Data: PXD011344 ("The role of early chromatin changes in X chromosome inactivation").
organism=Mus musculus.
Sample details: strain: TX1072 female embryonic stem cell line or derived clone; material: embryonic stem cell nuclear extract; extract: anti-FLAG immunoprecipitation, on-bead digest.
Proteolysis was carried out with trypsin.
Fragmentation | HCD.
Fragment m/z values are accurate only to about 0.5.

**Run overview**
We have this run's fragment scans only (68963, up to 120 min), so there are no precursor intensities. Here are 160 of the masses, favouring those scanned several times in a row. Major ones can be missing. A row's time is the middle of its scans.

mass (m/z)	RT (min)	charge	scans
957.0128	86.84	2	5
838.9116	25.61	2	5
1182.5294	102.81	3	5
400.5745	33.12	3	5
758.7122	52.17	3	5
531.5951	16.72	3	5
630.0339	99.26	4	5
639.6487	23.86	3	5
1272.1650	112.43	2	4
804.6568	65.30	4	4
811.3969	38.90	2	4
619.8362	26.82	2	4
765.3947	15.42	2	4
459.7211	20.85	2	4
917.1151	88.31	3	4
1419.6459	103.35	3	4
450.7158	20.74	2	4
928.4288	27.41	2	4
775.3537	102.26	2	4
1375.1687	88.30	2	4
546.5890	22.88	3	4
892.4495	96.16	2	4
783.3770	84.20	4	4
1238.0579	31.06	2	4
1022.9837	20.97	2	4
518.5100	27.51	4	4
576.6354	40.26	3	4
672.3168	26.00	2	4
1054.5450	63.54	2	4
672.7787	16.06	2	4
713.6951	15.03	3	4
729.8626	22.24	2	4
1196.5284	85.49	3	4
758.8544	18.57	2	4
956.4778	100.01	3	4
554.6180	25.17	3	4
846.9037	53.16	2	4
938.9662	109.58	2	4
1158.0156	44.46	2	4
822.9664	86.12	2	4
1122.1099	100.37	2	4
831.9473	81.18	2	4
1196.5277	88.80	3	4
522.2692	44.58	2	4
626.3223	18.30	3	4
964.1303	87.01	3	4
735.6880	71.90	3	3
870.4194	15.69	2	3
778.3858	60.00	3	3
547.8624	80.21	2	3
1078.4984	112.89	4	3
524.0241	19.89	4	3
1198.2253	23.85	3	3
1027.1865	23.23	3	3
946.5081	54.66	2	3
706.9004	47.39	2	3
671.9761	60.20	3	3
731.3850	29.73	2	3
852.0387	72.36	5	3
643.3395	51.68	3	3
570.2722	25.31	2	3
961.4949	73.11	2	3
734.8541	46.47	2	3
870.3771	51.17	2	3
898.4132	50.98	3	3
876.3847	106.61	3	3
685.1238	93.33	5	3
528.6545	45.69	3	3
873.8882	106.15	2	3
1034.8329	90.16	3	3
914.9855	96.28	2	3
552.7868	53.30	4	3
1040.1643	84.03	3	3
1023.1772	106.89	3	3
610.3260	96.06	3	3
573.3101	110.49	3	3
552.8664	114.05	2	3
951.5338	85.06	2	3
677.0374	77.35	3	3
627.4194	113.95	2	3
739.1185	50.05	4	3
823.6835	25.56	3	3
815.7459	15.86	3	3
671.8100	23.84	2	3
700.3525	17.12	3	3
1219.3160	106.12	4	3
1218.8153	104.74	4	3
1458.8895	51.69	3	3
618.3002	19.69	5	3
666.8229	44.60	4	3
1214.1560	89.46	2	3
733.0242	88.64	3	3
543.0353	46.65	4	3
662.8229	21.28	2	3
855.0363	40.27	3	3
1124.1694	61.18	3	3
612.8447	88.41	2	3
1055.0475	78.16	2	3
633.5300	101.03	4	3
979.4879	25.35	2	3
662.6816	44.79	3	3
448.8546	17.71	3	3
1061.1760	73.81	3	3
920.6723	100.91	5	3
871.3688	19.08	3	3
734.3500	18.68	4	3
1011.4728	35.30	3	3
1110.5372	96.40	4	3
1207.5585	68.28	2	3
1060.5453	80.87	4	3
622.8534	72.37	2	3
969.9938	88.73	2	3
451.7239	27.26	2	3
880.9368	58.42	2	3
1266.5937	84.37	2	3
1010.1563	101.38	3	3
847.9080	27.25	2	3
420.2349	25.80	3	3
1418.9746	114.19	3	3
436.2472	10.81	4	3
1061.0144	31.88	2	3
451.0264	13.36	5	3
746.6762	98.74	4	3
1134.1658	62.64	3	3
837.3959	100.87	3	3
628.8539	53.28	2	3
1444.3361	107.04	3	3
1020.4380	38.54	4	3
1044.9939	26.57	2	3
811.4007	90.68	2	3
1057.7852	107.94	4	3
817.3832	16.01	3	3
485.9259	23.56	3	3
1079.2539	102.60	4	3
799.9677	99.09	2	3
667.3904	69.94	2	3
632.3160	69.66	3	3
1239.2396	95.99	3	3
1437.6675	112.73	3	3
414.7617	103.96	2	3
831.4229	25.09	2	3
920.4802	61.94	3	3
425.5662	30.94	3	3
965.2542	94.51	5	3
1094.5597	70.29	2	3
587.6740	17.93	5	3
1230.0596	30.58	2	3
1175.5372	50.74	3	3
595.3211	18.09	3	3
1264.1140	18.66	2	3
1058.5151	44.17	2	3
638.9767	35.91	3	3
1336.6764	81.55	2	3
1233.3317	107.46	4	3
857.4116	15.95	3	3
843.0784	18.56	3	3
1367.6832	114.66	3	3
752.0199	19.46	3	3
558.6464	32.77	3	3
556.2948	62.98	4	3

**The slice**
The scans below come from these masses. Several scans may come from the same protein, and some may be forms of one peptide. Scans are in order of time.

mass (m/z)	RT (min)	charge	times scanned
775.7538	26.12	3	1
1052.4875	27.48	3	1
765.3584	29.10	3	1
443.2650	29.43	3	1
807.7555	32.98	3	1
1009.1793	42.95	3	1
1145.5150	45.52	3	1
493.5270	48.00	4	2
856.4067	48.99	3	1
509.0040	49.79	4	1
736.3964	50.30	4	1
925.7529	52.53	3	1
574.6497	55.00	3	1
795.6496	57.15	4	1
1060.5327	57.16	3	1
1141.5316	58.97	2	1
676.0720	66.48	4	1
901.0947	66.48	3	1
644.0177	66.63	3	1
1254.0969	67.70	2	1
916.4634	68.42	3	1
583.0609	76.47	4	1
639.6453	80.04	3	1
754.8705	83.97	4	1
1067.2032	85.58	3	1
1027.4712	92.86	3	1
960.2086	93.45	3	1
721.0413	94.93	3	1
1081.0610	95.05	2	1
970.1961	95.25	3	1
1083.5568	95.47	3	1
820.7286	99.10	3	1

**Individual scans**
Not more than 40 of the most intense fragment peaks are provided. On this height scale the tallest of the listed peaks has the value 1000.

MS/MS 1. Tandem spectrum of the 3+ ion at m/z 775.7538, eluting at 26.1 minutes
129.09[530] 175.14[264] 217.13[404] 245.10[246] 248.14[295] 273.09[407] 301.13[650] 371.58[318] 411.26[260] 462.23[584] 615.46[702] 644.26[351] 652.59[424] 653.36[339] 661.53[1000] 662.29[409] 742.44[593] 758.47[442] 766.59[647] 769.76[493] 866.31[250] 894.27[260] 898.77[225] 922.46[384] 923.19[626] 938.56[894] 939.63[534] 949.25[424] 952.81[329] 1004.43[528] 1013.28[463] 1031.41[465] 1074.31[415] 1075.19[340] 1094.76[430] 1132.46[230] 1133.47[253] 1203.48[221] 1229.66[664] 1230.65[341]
First choice: HYQTLVIQLPGHPQHQTVTK
Confidence: firm
Peak annotations: 248.14 y(2), 938.56 y(8), 1132.46 y(10), 1229.66 y(11), 615.46 y(11)++, 898.77 y(16)++, 949.25 y(17)++, 1013.28 y(18)++, 1094.76 y(19)++, 301.13 b(2), 742.44 b(6), 129.09 y(1)-H2O, 411.26 b(3)-H2O, 866.31 b(15)-H2O++, 273.09 a(2), 769.76 p-H2O+++, 1230.65 y(11) isotope

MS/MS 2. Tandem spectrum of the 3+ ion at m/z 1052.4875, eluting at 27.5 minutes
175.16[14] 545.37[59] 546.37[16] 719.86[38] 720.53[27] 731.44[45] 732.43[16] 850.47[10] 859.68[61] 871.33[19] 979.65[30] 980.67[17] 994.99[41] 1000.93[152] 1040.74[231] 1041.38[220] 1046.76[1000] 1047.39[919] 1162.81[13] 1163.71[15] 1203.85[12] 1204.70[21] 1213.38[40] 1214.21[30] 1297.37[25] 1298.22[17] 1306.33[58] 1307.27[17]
First choice: ATVGEWSCARCTFLNPAGQRQCSICEAPR at M+1
Confidence: tentative
Peak annotations: 175.16 y(1), 1047.39 y(19)++, 994.99 y(27)+++, 731.44 b(7), 732.43 b(7) isotope

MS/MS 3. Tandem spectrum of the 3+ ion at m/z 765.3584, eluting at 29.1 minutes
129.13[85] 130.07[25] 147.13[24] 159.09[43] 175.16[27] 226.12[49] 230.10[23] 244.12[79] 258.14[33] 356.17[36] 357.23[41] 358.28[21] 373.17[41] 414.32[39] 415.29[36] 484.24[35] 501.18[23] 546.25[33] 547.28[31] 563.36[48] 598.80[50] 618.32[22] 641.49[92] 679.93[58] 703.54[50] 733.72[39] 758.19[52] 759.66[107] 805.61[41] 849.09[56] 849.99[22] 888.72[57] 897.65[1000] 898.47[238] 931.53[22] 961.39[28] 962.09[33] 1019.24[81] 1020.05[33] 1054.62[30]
First choice: WADKPSGSPSFWNRDEASTR
Confidence: firm
Peak annotations: 175.16 y(1), 563.36 y(5), 805.61 y(14)++, 849.09 y(15)++, 897.65 y(16)++, 1019.24 y(18)++, 1054.62 y(19)++, 373.17 b(3), 501.18 b(4), 546.25 y(5)-NH3, 484.24 b(4)-NH3, 230.10 a(2), 641.49 y(10)++ or y(17)+++, 759.66 p-H2O+++

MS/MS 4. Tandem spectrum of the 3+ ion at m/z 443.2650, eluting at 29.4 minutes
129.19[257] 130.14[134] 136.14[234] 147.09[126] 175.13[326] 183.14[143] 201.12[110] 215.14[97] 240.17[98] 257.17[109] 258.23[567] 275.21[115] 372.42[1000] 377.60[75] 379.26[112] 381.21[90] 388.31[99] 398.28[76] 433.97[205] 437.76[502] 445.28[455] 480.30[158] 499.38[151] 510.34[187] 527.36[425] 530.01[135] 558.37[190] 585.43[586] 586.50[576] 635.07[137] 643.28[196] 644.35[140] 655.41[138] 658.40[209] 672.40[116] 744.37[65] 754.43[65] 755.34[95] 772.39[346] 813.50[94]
First choice: RLSLDVEALRR
Confidence: firm
Peak annotations: 175.13 y(1), 258.23 y(4)++, 372.42 y(6)++, 530.01 y(9)++, 585.43 b(5), 813.50 b(7), 499.38 b(9)++, 398.28 b(7)-H2O++, 433.97 b(8)-H2O++, 129.19 a(1)

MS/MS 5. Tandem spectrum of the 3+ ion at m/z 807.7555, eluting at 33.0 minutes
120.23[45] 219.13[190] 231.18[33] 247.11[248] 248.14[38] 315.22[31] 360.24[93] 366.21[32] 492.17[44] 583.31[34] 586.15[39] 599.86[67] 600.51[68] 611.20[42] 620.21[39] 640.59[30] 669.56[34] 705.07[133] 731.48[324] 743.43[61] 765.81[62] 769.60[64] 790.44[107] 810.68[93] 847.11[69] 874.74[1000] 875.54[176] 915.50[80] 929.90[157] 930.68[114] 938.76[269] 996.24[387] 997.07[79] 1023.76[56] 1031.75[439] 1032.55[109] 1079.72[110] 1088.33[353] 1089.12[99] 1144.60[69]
First choice: VFLADQPIEAPEEPRRNPQSK
Confidence: firm
Peak annotations: 669.56 y(11)++, 705.07 y(12)++, 769.60 y(13)++, 874.74 y(15)++, 938.76 y(16)++, 996.24 y(17)++, 1031.75 y(18)++, 1088.33 y(19)++, 247.11 b(2), 360.24 b(3), 847.11 b(15)++, 219.13 a(2), 743.43 a(7), 929.90 y(16)-H2O++ or y(16)-NH3++, 120.23 immonium F

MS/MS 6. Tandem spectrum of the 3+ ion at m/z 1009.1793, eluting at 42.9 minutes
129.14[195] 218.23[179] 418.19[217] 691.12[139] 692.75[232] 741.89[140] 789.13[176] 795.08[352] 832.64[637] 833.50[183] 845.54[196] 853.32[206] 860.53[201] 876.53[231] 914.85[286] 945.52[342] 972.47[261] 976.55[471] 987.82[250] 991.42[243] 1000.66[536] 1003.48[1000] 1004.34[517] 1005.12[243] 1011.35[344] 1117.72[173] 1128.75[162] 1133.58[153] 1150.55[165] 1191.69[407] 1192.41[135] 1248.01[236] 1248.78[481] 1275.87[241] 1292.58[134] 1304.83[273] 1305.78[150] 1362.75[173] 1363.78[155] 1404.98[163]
First choice: RGLPVGSPPDSIVSPHHTSEDSELIAEAK
Confidence: good
Peak annotations: 218.23 y(2), 418.19 y(4), 860.53 y(8), 1292.58 y(12), 832.64 y(15)++, 976.55 b(10), 1275.87 b(13), 1362.75 b(14), 795.08 b(23)+++, 1248.01 b(24)++, 1304.83 b(25)++, 1404.98 b(27)++, 129.14 a(1) or y(1)-H2O, 1191.69 y(11) or b(23)++, 1003.48 p-H2O+++, 1363.78 b(14) isotope

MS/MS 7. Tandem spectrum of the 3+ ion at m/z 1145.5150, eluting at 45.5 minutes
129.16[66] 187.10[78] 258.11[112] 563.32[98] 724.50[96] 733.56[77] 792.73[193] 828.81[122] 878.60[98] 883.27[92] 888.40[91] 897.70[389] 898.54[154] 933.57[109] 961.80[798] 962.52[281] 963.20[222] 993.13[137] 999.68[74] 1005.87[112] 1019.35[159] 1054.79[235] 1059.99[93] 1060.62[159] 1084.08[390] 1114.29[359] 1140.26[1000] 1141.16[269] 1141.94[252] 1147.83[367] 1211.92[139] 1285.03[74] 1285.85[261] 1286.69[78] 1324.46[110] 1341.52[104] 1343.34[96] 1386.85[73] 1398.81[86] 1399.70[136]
Relative to scan 3, the neutral mass is about 1140.47 Da heavier. Recurring here: scan 3's y(5), y(16)++, y(18)++ and y(19)++.
First choice: GEAYENSDFKWADKPSGSPSFWNRDEASTR
Confidence: good
Peak annotations: 563.32 y(5), 733.56 y(12)++, 897.70 y(16)++, 961.80 y(17)++, 1019.35 y(18)++, 1054.79 y(19)++, 1147.83 y(20)++, 1211.92 y(21)++, 1285.03 y(22)++, 962.52 y(25)+++, 1005.87 y(26)+++, 1059.99 y(27)+++, 187.10 b(2), 258.11 b(3), 1398.81 b(12), 888.40 y(16)-H2O++, 999.68 y(26)-H2O+++

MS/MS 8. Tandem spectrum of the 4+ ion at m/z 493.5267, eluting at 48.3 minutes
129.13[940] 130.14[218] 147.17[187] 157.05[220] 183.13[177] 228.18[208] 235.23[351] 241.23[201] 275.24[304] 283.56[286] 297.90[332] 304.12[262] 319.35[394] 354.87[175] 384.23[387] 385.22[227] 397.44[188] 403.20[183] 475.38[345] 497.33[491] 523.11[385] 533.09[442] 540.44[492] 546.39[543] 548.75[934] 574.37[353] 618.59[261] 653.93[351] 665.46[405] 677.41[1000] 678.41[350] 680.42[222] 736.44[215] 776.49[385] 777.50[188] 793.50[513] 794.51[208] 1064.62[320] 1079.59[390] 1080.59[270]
First choice: LNRLPAAGVGDMVMATVKK
Confidence: firm
Peak annotations: 147.17 y(1), 275.24 y(2), 475.38 y(4), 546.39 y(5), 677.41 y(6), 776.49 y(7), 1079.59 y(10), 540.44 y(10)++, 618.59 y(12)++, 653.93 y(13)++, 228.18 b(2), 384.23 b(3), 497.33 b(4), 297.90 b(5)++, 665.46 b(6), 736.44 b(7), 793.50 b(8), 397.44 b(8)++, 1064.62 b(11), 533.09 b(11)++, 129.13 y(1)-H2O, 680.42 y(14)-H2O++, 354.87 y(10)-H2O+++ or y(10)-NH3+++, 678.41 y(6) isotope, 777.50 y(7) isotope, 1080.59 y(10) isotope

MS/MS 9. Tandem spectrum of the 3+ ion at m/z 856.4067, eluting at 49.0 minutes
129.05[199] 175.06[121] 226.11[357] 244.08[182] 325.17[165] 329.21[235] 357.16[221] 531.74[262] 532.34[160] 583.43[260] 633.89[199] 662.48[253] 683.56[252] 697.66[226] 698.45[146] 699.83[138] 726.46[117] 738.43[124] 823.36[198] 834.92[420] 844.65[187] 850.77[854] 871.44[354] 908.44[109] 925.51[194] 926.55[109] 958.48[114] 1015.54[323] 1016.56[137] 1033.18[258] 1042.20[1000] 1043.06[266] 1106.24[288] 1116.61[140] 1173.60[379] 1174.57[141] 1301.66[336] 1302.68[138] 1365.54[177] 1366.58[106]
First choice: [+42.0106]-SNLKPDVEHCTGAGTGSPLEEEVR
Confidence: firm
Peak annotations: 175.06 y(1), 532.34 y(4), 871.44 y(7), 958.48 y(8), 1015.54 y(9), 1116.61 y(10), 1173.60 y(11), 1301.66 y(13), 1042.20 y(20)++, 1106.24 y(21)++, 244.08 b(2), 357.16 b(3), 925.51 b(8), 583.43 b(10)++, 633.89 b(11)++, 662.48 b(12)++, 697.66 b(13)++, 726.46 b(14)++, 1033.18 y(20)-H2O++, 226.11 b(2)-H2O, 908.44 b(8)-NH3, 329.21 a(3), 850.77 p-H2O+++, 926.55 b(8) isotope, 1016.56 y(9) isotope, 1174.57 y(11) isotope, 1302.68 y(13) isotope

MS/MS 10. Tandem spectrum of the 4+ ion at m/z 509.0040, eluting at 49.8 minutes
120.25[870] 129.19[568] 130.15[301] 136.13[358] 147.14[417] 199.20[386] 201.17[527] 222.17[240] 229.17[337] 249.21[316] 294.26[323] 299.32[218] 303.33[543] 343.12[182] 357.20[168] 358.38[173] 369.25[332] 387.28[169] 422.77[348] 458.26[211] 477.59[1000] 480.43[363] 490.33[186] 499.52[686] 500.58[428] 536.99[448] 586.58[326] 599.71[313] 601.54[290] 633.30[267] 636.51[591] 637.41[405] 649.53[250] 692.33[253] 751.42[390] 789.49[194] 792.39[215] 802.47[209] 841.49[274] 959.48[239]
First choice: FEKDIQAEIDAHNDIFK
Confidence: firm
Peak annotations: 147.14 y(1), 294.26 y(2), 636.51 y(5), 422.77 y(7)++, 959.48 y(8), 480.43 y(8)++, 536.99 y(9)++, 358.38 y(9)+++, 601.54 y(10)++, 633.30 b(5), 129.19 y(1)-H2O, 249.21 a(2), 387.28 b(3)-H2O or y(6)++, 586.58 y(15)+++ or b(10)-H2O++, 692.33 y(12)-H2O++ or y(12)-NH3++, 120.25 immonium F

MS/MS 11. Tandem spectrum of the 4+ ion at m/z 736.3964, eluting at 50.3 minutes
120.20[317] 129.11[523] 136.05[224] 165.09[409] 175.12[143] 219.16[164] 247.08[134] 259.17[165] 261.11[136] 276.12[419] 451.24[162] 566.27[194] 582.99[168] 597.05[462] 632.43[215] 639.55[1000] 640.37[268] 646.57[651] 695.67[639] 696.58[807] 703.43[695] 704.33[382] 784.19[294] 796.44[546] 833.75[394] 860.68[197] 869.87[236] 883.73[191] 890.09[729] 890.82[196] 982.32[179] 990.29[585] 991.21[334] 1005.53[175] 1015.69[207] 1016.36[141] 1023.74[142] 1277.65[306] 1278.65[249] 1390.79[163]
First choice: FQPLNLQRPVHHVVPPSTVTEDYLR
Confidence: good
Peak annotations: 175.12 y(1), 451.24 y(3), 566.27 y(4), 796.44 y(6), 1277.65 y(11), 639.55 y(11)++, 890.09 y(23)+++, 276.12 b(2), 784.19 b(13)++, 833.75 b(14)++, 259.17 b(2)-NH3, 1015.69 b(18)-H2O++, 120.20 immonium F, 136.05 immonium Y, 1278.65 y(11) isotope

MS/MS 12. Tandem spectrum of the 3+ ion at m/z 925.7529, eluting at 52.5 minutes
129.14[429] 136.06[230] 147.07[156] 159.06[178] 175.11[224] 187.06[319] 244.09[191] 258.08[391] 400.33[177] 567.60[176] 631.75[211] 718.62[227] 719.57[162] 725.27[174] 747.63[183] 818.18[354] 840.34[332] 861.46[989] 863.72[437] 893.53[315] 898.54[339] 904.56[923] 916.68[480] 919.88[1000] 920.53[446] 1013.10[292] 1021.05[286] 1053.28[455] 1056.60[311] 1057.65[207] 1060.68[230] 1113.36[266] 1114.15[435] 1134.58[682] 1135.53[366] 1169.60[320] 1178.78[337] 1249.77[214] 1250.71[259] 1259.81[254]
Against scan 7, the neutral mass is about 659.29 Da lighter. Shared peaks include scan 7's b(2) and b(3). Moved by the same mass, divided by the ion's charge: that scan's y(19)++ to 725.27 (y(13)++ here), y(20)++ to 818.18 (y(14)++ here), y(27)+++ to 840.34 (y(21)+++ here).
First choice: GEAYENSDFKWADKPSGSPSFWNR
Confidence: good
Peak annotations: 175.11 y(1), 893.53 y(7), 1134.58 y(10), 725.27 y(13)++, 818.18 y(14)++, 1013.10 y(17)++, 1056.60 y(18)++, 1259.81 y(21)++, 840.34 y(21)+++, 863.72 y(22)+++, 187.06 b(2), 258.08 b(3), 718.62 b(20)+++, 1250.71 y(21)-H2O++, 904.56 b(16)-H2O++, 1113.36 y(19)++ or a(10), 919.88 p-H2O+++, 136.06 immonium Y, 159.06 immonium W, 1135.53 y(10) isotope

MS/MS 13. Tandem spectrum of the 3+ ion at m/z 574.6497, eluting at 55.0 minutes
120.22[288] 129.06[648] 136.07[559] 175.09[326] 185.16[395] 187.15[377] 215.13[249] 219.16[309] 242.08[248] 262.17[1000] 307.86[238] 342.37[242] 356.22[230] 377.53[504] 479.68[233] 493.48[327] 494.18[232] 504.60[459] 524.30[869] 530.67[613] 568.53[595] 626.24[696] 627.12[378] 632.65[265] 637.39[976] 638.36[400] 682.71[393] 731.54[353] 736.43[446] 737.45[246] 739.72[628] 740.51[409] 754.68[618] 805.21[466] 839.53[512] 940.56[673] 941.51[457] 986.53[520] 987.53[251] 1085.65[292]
First choice: LTSRQPVGFVIFDSR
Confidence: firm
Peak annotations: 175.09 y(1), 262.17 y(2), 524.30 y(4), 637.39 y(5), 736.43 y(6), 940.56 y(8), 632.65 y(11)++, 754.68 y(13)++, 805.21 y(14)++, 215.13 b(2), 342.37 b(6)++, 839.53 b(8), 986.53 b(9), 494.18 b(9)++, 1085.65 b(10), 187.15 a(2), 120.22 immonium F, 638.36 y(5) isotope, 737.45 y(6) isotope, 941.51 y(8) isotope, 987.53 b(9) isotope

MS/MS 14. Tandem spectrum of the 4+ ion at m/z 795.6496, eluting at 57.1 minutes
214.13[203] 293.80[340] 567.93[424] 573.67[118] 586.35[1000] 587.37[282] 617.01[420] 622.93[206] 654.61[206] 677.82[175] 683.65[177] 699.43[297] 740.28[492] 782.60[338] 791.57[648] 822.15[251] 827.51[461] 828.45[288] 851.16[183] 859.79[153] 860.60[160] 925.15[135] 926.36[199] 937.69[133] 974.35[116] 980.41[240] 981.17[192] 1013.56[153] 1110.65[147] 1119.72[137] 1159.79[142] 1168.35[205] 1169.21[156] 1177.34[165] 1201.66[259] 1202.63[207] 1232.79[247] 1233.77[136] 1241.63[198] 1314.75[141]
First choice: QLQEAHRDFGPSSQHFLSTSVQLPWQR
Confidence: good
Peak annotations: 586.35 y(4), 293.80 y(4)++, 699.43 y(5), 827.51 y(6), 1013.56 y(8), 1201.66 y(10), 1314.75 y(11), 937.69 y(24)+++, 980.41 y(25)+++, 573.67 b(15)+++, 622.93 b(16)+++, 1177.34 b(21)++, 782.60 b(14)-H2O++, 851.16 b(15)-H2O++, 214.13 a(2), 587.37 y(4) isotope, 828.45 y(6) isotope, 1202.63 y(10) isotope

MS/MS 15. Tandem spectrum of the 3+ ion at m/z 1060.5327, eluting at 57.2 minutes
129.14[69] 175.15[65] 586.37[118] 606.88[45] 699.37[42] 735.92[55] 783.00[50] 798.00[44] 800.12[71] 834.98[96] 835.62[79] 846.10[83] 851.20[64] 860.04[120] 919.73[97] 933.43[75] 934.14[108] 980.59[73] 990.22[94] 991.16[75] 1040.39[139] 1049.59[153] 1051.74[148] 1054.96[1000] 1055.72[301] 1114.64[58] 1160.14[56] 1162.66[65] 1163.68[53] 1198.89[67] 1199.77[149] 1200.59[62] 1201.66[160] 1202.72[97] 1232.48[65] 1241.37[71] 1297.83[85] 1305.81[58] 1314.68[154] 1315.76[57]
Same neutral mass as scan 14, in a different charge state and at about the same time. Shared peaks include that scan's y(4), y(5), y(10) and y(11).
First choice: QLQEAHRDFGPSSQHFLSTSVQLPWQR
Confidence: good
Peak annotations: 175.15 y(1), 586.37 y(4), 699.37 y(5), 1114.64 y(9), 1201.66 y(10), 1314.68 y(11), 800.12 y(13)++, 1305.81 y(22)++, 860.04 b(15)++, 933.43 b(16)++, 990.22 b(17)++, 1241.37 b(22)++, 1297.83 b(23)++, 1054.96 p-H2O+++, 1202.72 y(10) isotope, 1315.76 y(11) isotope

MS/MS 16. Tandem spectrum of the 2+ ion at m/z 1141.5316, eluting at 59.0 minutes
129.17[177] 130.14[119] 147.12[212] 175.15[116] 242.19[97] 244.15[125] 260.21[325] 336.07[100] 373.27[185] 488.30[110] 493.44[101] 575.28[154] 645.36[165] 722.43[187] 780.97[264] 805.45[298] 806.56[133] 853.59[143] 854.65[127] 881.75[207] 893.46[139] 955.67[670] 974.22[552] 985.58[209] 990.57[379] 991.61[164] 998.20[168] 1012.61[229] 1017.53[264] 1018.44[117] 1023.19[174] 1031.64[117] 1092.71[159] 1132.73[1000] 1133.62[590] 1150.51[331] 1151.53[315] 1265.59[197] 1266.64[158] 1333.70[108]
First choice: YGDLEARPDDGQNEFSDIIK
Confidence: firm
Peak annotations: 147.12 y(1), 260.21 y(2), 373.27 y(3), 488.30 y(4), 575.28 y(5), 722.43 y(6), 1150.51 y(10), 1265.59 y(11), 974.22 y(17)++, 1031.64 y(18)++, 336.07 b(3), 805.45 b(7), 1017.53 b(9), 780.97 b(14)++, 955.67 b(17)++, 129.17 y(1)-H2O, 242.19 y(2)-H2O, 1132.73 p-H2O++, 806.56 b(7) isotope, 1018.44 b(9) isotope, 1266.64 y(11) isotope

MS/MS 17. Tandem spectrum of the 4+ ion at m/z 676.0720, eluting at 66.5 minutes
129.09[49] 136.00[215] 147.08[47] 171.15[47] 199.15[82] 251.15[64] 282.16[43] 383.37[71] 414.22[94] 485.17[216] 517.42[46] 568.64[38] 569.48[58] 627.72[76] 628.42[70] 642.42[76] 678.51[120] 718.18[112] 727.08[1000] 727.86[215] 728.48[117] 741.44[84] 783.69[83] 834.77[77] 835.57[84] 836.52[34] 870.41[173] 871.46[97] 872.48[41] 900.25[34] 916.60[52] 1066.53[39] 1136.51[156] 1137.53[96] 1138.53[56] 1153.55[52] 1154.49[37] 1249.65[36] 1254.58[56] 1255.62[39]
First choice: LHYPMVEYCIPTTSGEDVRDFTK
Confidence: firm
Peak annotations: 147.08 y(1), 383.37 y(6)++, 1066.53 y(9), 1153.55 y(10), 1254.58 y(11), 627.72 y(11)++, 678.51 y(12)++, 727.08 y(13)++, 485.17 y(13)+++, 783.69 y(14)++, 834.77 y(15)++, 916.60 y(16)++, 251.15 b(2), 414.22 b(3), 642.42 b(5), 741.44 b(6), 870.41 b(7), 517.42 b(8)++, 1136.51 b(9), 1249.65 b(10), 129.09 y(1)-H2O, 718.18 y(13)-H2O++ or y(13)-NH3++, 136.00 immonium Y, 871.46 b(7) isotope, 1137.53 b(9) isotope, 1154.49 y(10) isotope, 1255.62 y(11) isotope

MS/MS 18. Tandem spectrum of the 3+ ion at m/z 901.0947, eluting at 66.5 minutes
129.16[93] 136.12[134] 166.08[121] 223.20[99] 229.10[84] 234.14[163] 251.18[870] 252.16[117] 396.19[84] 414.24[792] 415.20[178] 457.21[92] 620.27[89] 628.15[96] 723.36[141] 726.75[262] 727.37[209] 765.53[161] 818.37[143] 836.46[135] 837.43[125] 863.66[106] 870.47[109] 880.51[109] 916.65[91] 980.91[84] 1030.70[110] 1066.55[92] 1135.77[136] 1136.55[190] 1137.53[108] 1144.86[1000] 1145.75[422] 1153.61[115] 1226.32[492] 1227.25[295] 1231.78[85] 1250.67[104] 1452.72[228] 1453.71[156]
The same neutral mass as scan 17, in a different charge state and at about the same time. Recurring here: scan 17's b(3), b(7), b(9), y(9), y(10), y(11)++, y(13)++ and y(16)++.
First choice: LHYPMVEYCIPTTSGEDVRDFTK
Confidence: firm
Peak annotations: 765.53 y(6), 880.51 y(7), 1066.55 y(9), 1153.61 y(10), 628.15 y(11)++, 1452.72 y(13), 726.75 y(13)++, 916.65 y(16)++, 980.91 y(17)++, 1030.70 y(18)++, 1144.86 y(20)++, 1226.32 y(21)++, 863.66 y(22)+++, 251.18 b(2), 414.24 b(3), 870.47 b(7), 1136.55 b(9), 818.37 b(14)++, 129.16 y(1)-H2O, 1135.77 y(20)-H2O++, 396.19 b(3)-H2O, 723.36 b(6)-H2O, 223.20 a(2), 136.12 immonium Y, 415.20 b(3) isotope, 1137.53 b(9) isotope, 1453.71 y(13) isotope

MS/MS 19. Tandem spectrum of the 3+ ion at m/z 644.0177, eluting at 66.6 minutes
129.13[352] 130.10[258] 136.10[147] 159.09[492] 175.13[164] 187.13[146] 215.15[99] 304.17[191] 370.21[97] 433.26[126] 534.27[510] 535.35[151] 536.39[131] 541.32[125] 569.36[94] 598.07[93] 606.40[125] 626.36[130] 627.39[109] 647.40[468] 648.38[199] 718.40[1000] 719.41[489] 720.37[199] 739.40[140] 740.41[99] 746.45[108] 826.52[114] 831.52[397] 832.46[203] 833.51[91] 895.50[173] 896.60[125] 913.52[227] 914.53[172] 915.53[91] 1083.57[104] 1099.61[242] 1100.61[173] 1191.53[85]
First choice: KQLQQLSSWLALTEER
Confidence: firm
Peak annotations: 175.13 y(1), 304.17 y(2), 433.26 y(3), 534.27 y(4), 647.40 y(5), 718.40 y(6), 831.52 y(7), 1191.53 y(10), 129.13 b(2)++, 370.21 b(3), 626.36 b(5), 739.40 b(6), 826.52 b(7), 913.52 b(8), 1099.61 b(9), 895.50 b(8)-H2O, 541.32 b(9)-H2O++, 598.07 b(10)-H2O++, 159.09 immonium W, 535.35 y(4) isotope, 648.38 y(5) isotope, 719.41 y(6) isotope, 832.46 y(7) isotope, 896.60 b(8)-H2O isotope, 1100.61 b(9) isotope

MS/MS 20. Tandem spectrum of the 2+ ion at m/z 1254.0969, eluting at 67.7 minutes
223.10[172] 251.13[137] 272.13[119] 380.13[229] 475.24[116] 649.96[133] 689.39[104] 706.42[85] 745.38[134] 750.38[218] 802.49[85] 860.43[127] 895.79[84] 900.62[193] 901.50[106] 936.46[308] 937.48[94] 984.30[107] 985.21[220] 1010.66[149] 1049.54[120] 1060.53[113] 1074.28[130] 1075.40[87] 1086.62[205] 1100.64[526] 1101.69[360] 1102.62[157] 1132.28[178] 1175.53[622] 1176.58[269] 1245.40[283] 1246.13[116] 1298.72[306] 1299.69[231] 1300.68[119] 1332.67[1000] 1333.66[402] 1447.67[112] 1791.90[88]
First choice: STLGEKEDTVDPWLWSNNYPR
Confidence: firm
Peak annotations: 272.13 y(2), 750.38 y(6), 936.46 y(7), 1049.54 y(8), 1332.67 y(10), 1447.67 y(11), 1010.66 y(16)++, 745.38 b(7), 860.43 b(8), 1060.53 b(10), 1175.53 b(11), 1245.40 p-H2O++, 937.48 y(7) isotope, 1176.58 b(11) isotope, 1333.66 y(10) isotope

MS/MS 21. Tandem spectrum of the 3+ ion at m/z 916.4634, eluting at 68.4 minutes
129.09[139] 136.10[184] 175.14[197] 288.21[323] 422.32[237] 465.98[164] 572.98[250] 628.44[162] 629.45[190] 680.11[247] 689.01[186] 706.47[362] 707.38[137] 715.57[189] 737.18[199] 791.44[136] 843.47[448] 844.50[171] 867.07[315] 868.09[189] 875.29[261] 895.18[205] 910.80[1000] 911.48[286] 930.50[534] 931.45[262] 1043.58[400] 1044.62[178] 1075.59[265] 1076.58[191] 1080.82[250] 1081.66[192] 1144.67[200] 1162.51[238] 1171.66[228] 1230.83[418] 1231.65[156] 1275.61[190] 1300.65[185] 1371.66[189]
First choice: RLEAQNYSLSLTAEQLSHSMAELR
Confidence: firm
Peak annotations: 175.14 y(1), 288.21 y(2), 706.47 y(6), 843.47 y(7), 422.32 y(7)++, 930.50 y(8), 465.98 y(8)++, 1043.58 y(9), 1171.66 y(10), 1300.65 y(11), 1371.66 y(12), 737.18 y(13)++, 1162.51 b(10), 1275.61 b(11), 689.01 b(12)++, 1230.83 b(22)++, 1144.67 b(10)-H2O, 680.11 b(12)-H2O++, 715.57 b(13)-H2O++, 129.09 a(1), 1075.59 b(9) or y(19)++, 910.80 p-H2O+++, 136.10 immonium Y, 707.38 y(6) isotope, 844.50 y(7) isotope, 931.45 y(8) isotope, 1044.62 y(9) isotope

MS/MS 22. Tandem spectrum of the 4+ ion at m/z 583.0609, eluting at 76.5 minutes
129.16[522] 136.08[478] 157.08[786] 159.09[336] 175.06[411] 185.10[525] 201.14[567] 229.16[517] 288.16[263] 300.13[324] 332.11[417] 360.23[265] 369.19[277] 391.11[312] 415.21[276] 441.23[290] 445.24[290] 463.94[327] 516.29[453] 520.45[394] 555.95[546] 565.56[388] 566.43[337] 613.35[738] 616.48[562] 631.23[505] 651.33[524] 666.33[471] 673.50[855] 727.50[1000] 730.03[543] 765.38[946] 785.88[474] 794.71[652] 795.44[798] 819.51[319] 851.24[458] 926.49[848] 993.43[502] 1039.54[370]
First choice: ALCLDLLELNTTNEVFKQHK
Confidence: good
Peak annotations: 616.48 y(10)++, 673.50 y(11)++, 730.03 y(12)++, 794.71 y(13)++, 851.24 y(14)++, 185.10 b(2), 288.16 b(3), 516.29 b(5), 651.33 b(12)++, 129.16 y(1)-H2O, 157.08 a(2)

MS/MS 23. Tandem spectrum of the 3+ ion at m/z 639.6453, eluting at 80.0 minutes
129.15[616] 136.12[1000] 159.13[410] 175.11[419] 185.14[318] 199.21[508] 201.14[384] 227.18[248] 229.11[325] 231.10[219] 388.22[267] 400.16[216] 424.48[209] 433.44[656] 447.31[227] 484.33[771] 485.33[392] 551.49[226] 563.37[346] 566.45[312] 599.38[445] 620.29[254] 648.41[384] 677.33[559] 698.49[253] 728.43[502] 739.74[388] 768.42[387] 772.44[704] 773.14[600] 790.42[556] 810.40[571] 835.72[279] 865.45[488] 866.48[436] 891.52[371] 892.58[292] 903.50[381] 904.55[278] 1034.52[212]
First choice: QAIAESWPMILDDSNAR
Confidence: good
Peak annotations: 175.11 y(1), 447.31 y(4), 677.33 y(6), 790.42 y(7), 903.50 y(8), 1034.52 y(9), 566.45 y(10)++, 768.42 b(7)-H2O, 433.44 b(8)-H2O++, 159.13 immonium W, 904.55 y(8) isotope

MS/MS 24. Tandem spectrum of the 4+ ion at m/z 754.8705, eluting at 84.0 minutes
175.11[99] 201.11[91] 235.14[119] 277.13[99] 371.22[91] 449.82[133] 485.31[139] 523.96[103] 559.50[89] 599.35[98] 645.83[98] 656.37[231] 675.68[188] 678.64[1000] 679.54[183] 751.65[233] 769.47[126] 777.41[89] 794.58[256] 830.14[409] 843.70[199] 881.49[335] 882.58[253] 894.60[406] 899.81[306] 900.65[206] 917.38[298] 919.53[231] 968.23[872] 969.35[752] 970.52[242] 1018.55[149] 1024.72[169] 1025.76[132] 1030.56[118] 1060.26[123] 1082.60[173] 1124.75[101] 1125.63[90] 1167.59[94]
First choice: RQWQGIEAIFEAYQEHIEEQNLER
Confidence: firm
Peak annotations: 175.11 y(1), 917.38 y(7), 1030.56 y(8), 1167.59 y(9), 794.58 y(12)++, 830.14 y(13)++, 894.60 y(14)++, 968.23 y(15)++, 645.83 y(15)+++, 1024.72 y(16)++, 1060.26 y(17)++, 1124.75 y(18)++, 599.35 b(4), 656.37 b(5), 769.47 b(6), 449.82 b(7)++, 485.31 b(8)++, 1082.60 b(9), 881.49 b(7)-NH3

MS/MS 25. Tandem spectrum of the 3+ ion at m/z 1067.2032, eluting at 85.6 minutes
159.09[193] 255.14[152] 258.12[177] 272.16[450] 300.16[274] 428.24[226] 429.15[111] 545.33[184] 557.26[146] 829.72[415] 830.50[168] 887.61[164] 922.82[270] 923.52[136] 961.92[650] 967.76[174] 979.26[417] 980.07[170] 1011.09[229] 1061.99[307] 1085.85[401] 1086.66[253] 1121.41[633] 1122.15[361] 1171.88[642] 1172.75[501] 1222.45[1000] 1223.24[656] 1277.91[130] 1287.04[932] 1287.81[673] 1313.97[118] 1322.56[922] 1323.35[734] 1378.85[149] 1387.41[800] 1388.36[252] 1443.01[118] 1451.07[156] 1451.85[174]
First choice: WLQEAETTANVLADASQRENALQDSVLAR
Confidence: good
Peak annotations: 545.33 y(5), 829.72 y(15)++, 922.82 y(17)++, 979.26 y(18)++, 1085.85 y(20)++, 1121.41 y(21)++, 1171.88 y(22)++, 1222.45 y(23)++, 1287.04 y(24)++, 1322.56 y(25)++, 1451.07 y(27)++, 967.76 y(27)+++, 300.16 b(2), 428.24 b(3), 557.26 b(4), 1277.91 y(24)-H2O++, 272.16 a(2), 159.09 immonium W

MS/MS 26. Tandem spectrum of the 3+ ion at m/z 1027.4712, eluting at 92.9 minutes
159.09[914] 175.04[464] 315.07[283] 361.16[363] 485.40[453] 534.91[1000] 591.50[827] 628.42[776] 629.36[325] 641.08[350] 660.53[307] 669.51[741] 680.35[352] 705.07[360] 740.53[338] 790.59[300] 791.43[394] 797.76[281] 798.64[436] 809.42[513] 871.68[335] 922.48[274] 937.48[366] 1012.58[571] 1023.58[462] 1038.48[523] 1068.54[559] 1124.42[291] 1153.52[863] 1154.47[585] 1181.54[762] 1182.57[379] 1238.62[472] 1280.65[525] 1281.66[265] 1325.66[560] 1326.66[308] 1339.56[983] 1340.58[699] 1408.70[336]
First choice: QEARPEEEVLVGAWFWDTQESTMADR
Confidence: firm
Peak annotations: 175.04 y(1), 361.16 y(3), 680.35 y(6), 809.42 y(7), 937.48 y(8), 1038.48 y(9), 1153.52 y(10), 1339.56 y(11), 1068.54 b(9), 534.91 b(9)++, 1181.54 b(10), 591.50 b(10)++, 1280.65 b(11), 641.08 b(11)++, 669.51 b(12)++, 1408.70 b(13), 705.07 b(13)++, 797.76 b(14)++, 871.68 b(15)++, 485.40 b(8)++ or b(4), 159.09 immonium W, 1154.47 y(10) isotope, 1182.57 b(10) isotope, 1281.66 b(11) isotope, 1340.58 y(11) isotope

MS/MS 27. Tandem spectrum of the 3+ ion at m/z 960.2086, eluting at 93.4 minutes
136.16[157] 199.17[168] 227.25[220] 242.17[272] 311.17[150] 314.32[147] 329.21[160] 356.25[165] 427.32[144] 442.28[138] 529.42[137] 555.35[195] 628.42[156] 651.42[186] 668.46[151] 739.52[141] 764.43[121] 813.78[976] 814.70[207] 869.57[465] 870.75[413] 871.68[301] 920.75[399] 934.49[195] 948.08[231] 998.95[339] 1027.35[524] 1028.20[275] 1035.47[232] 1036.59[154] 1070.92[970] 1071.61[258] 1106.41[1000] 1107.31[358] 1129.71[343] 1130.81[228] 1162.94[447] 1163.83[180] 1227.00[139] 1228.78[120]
First choice: LLEAQLASGGVVDPVNSVFLPKDVALAR
Confidence: firm
Peak annotations: 529.42 y(5), 869.57 y(8), 1129.71 y(10), 1228.78 y(11), 813.78 y(15)++, 920.75 y(17)++, 998.95 y(19)++, 1027.35 y(20)++, 1070.92 y(21)++, 1106.41 y(22)++, 1162.94 y(23)++, 1227.00 y(24)++, 227.25 b(2), 356.25 b(3), 427.32 b(4), 555.35 b(5), 668.46 b(6), 739.52 b(7), 442.28 b(9)++, 651.42 b(6)-NH3, 199.17 a(2), 1130.81 y(10) isotope

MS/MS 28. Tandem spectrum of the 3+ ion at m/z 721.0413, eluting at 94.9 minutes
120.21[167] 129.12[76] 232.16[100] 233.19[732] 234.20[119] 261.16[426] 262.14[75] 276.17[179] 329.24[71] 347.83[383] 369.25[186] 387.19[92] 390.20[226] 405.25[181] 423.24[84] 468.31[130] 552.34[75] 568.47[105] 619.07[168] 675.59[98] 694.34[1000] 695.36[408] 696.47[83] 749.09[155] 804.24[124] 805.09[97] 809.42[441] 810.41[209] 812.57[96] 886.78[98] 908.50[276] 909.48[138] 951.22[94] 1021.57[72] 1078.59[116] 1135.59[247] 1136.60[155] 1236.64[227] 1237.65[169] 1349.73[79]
First choice: FLEFQFLTGGLVDPEVHGR
Confidence: firm
Peak annotations: 232.16 y(2), 369.25 y(3), 468.31 y(4), 694.34 y(6), 347.83 y(6)++, 809.42 y(7), 405.25 y(7)++, 908.50 y(8), 1021.57 y(9), 1078.59 y(10), 1135.59 y(11), 568.47 y(11)++, 1236.64 y(12), 619.07 y(12)++, 1349.73 y(13), 675.59 y(13)++, 749.09 y(14)++, 886.78 y(16)++, 951.22 y(17)++, 261.16 b(2), 390.20 b(3), 233.19 a(2), 695.36 y(6) isotope, 810.41 y(7) isotope, 909.48 y(8) isotope, 1136.60 y(11) isotope, 1237.65 y(12) isotope

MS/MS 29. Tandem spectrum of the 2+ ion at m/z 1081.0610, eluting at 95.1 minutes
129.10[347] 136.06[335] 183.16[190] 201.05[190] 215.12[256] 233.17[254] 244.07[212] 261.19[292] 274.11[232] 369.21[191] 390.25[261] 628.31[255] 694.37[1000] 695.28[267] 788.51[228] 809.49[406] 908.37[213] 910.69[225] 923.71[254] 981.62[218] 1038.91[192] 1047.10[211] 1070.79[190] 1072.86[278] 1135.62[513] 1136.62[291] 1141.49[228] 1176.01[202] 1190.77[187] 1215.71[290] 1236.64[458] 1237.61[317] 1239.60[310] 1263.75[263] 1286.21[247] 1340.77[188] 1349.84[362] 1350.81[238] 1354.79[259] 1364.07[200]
Same neutral mass as scan 28, in a different charge state and at about the same time. Recurring here: that scan's b(2), b(3), y(3), y(6), y(7), y(11), y(12) and y(13).
First choice: FLEFQFLTGGLVDPEVHGR
Confidence: firm
Peak annotations: 369.21 y(3), 694.37 y(6), 809.49 y(7), 1135.62 y(11), 1236.64 y(12), 1349.84 y(13), 261.19 b(2), 390.25 b(3), 215.12 y(2)-NH3, 233.17 a(2), 908.37 y(8) or b(7)-NH3, 695.28 y(6) isotope, 1136.62 y(11) isotope, 1237.61 y(12) isotope, 1350.81 y(13) isotope

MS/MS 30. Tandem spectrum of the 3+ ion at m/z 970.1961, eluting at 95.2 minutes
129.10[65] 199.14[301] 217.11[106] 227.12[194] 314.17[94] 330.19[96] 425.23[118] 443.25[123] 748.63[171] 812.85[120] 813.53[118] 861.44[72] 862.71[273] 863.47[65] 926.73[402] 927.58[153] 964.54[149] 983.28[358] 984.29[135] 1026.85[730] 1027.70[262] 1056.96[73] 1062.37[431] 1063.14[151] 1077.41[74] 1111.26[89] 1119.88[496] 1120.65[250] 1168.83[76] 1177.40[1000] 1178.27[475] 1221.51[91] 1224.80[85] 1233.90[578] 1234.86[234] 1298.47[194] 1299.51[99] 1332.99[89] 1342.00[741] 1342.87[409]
First choice: LLSELDDASLQVENVREQAIILVNAR
Confidence: firm
Peak annotations: 748.63 y(13)++, 812.85 y(14)++, 862.71 y(15)++, 926.73 y(16)++, 983.28 y(17)++, 1026.85 y(18)++, 1062.37 y(19)++, 1119.88 y(20)++, 1177.40 y(21)++, 1233.90 y(22)++, 1298.47 y(23)++, 1342.00 y(24)++, 227.12 b(2), 314.17 b(3), 443.25 b(4), 1224.80 y(22)-H2O++, 425.23 b(4)-H2O, 199.14 a(2), 964.54 p-H2O+++

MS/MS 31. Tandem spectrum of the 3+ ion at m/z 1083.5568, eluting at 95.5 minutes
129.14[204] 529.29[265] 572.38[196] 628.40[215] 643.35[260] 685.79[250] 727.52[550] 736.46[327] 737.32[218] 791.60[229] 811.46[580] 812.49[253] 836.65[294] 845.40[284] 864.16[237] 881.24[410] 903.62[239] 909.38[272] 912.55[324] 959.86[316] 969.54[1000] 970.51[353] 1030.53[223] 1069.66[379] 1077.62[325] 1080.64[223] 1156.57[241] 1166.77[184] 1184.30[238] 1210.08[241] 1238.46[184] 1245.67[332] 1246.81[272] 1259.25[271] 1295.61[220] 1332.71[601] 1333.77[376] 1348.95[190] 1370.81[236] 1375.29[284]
First choice: RAISTPENSISDVTFAAGVSYIGTPATFFTK
Confidence: good
Peak annotations: 643.35 y(5), 811.46 y(7), 912.55 y(8), 969.54 y(9), 1245.67 y(11), 1332.71 y(12), 529.29 b(5), 1069.66 b(10), 1156.57 b(11), 1370.81 b(13), 685.79 b(13)++, 736.46 b(14)++, 845.40 b(16)++, 881.24 b(17)++, 909.38 b(18)++, 836.65 b(16)-H2O++, 1259.25 b(25)-H2O++, 129.14 a(1) or y(1)-H2O, 1077.62 p-H2O+++, 812.49 y(7) isotope, 970.51 y(9) isotope, 1246.81 y(11) isotope, 1333.77 y(12) isotope

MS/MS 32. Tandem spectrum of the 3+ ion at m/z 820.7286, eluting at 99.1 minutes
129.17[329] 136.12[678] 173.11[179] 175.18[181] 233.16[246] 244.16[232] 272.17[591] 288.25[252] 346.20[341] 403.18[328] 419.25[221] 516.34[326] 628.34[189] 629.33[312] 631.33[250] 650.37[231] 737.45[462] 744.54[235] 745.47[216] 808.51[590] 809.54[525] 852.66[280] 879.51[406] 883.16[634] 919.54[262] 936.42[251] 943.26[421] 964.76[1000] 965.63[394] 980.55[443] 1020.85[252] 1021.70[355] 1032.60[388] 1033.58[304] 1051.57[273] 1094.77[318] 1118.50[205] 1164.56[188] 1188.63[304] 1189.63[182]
First choice: DGVFLYFEDN[+0.9840]AGVIVNNKGEMK
Confidence: fair
Other contenders: DGVFLYFEDNAGVIVN[+0.9840]NKGEMK - speculative; DGVFLYFEDNAGVIVNN[+0.9840]KGEMK - speculative
Peak annotations for the first candidate: 919.54 y(8), 1032.60 y(9), 1188.63 y(11), 964.76 y(17)++, 1021.70 y(18)++, 1094.77 y(19)++, 173.11 b(2), 272.17 b(3), 419.25 b(4), 129.17 y(1)-H2O, 244.16 a(3), 1164.56 y(21)-NH3++ or y(21)-H2O++, 136.12 immonium Y, 1033.58 y(9) isotope, 1189.63 y(11) isotope

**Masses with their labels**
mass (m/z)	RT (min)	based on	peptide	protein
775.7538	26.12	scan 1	HYQTLVIQLPGHPQHQTVTK	Dsp
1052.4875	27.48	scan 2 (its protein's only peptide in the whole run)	ATVGEWSCARCTFLNPAGQRQCSICEAPR at M+1 (uncertain)	Capn15, if the peptide is right (rests on one peptide)
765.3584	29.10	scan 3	WADKPSGSPSFWNRDEASTR	Gprasp1
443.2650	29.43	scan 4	RLSLDVEALRR	Dsp
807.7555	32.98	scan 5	VFLADQPIEAPEEPRRNPQSK	Utrn
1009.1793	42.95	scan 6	RGLPVGSPPDSIVSPHHTSEDSELIAEAK	Utrn
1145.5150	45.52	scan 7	GEAYENSDFKWADKPSGSPSFWNRDEASTR	Gprasp1
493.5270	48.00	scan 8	LNRLPAAGVGDMVMATVKK	Rpl23
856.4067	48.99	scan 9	[+42.0106]-SNLKPDVEHCTGAGTGSPLEEEVR	Rbpms2
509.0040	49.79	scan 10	FEKDIQAEIDAHNDIFK	a variant or close relative of Utrn
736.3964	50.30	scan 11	FQPLNLQRPVHHVVPPSTVTEDYLR	Gse1
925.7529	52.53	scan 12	GEAYENSDFKWADKPSGSPSFWNR	Gprasp1
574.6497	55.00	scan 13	LTSRQPVGFVIFDSR	Rbpms2
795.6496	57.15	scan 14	QLQEAHRDFGPSSQHFLSTSVQLPWQR	Utrn
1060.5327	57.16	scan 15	QLQEAHRDFGPSSQHFLSTSVQLPWQR	Utrn
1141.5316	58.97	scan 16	YGDLEARPDDGQNEFSDIIK	Utrn
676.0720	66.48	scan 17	LHYPMVEYCIPTTSGEDVRDFTK	Utrn
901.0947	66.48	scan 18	LHYPMVEYCIPTTSGEDVRDFTK	Utrn
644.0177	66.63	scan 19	KQLQQLSSWLALTEER	Utrn
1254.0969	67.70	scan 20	STLGEKEDTVDPWLWSNNYPR	Gprasp1
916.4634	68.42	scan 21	RLEAQNYSLSLTAEQLSHSMAELR	Gse1
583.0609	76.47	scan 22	ALCLDLLELNTTNEVFKQHK	Utrn
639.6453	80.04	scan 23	QAIAESWPMILDDSNAR	Tdh
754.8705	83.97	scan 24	RQWQGIEAIFEAYQEHIEEQNLER	Gse1
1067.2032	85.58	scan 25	WLQEAETTANVLADASQRENALQDSVLAR	Utrn
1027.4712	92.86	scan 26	QEARPEEEVLVGAWFWDTQESTMADR	Gprasp1
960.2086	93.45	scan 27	LLEAQLASGGVVDPVNSVFLPKDVALAR	Dsp
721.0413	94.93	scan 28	FLEFQFLTGGLVDPEVHGR	Dsp
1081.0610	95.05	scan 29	FLEFQFLTGGLVDPEVHGR	Dsp
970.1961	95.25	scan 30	LLSELDDASLQVENVREQAIILVNAR	Utrn
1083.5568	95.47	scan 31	RAISTPENSISDVTFAAGVSYIGTPATFFTK	Ncapd3
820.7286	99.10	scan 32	DGVFLYFEDN[+0.9840]AGVIVNNKGEMK (uncertain)	Rpl23, if the peptide is right

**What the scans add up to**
- Scans 1, 4, 27, 28 and 29: 4 peptides of Desmoplakin (Dsp, E9Q557). These scans cover residues 630-649, 1668-1678, 2136-2163 and 2738-2756 of its 2883 residues.
- Scans 3, 7, 12, 20 and 26: 5 peptides of G-protein coupled receptor-associated sorting protein 1 (Gprasp1, Q5U4C1). These scans cover residues 181-210, 393-418 and 690-710 of its 1347 residues.
- Scans 5, 6, 10, 14, 15, 16, 17, 18, 19, 22, 25 and 30: 10 peptides of Utrophin (Utrn, E9Q6R7) or of its close relatives.
- Scans 9 and 13: 2 peptides of RNA-binding protein with multiple splicing 2 (Rbpms2, Q8VC52). These scans cover residues 2-25 and 58-72 of its 206 residues.
- Scans 11, 21 and 24: 3 peptides of Genetic suppressor element 1 (Gse1, Q3U3C9). These scans cover residues 196-220, 1117-1140 and 1149-1172 of its 1213 residues.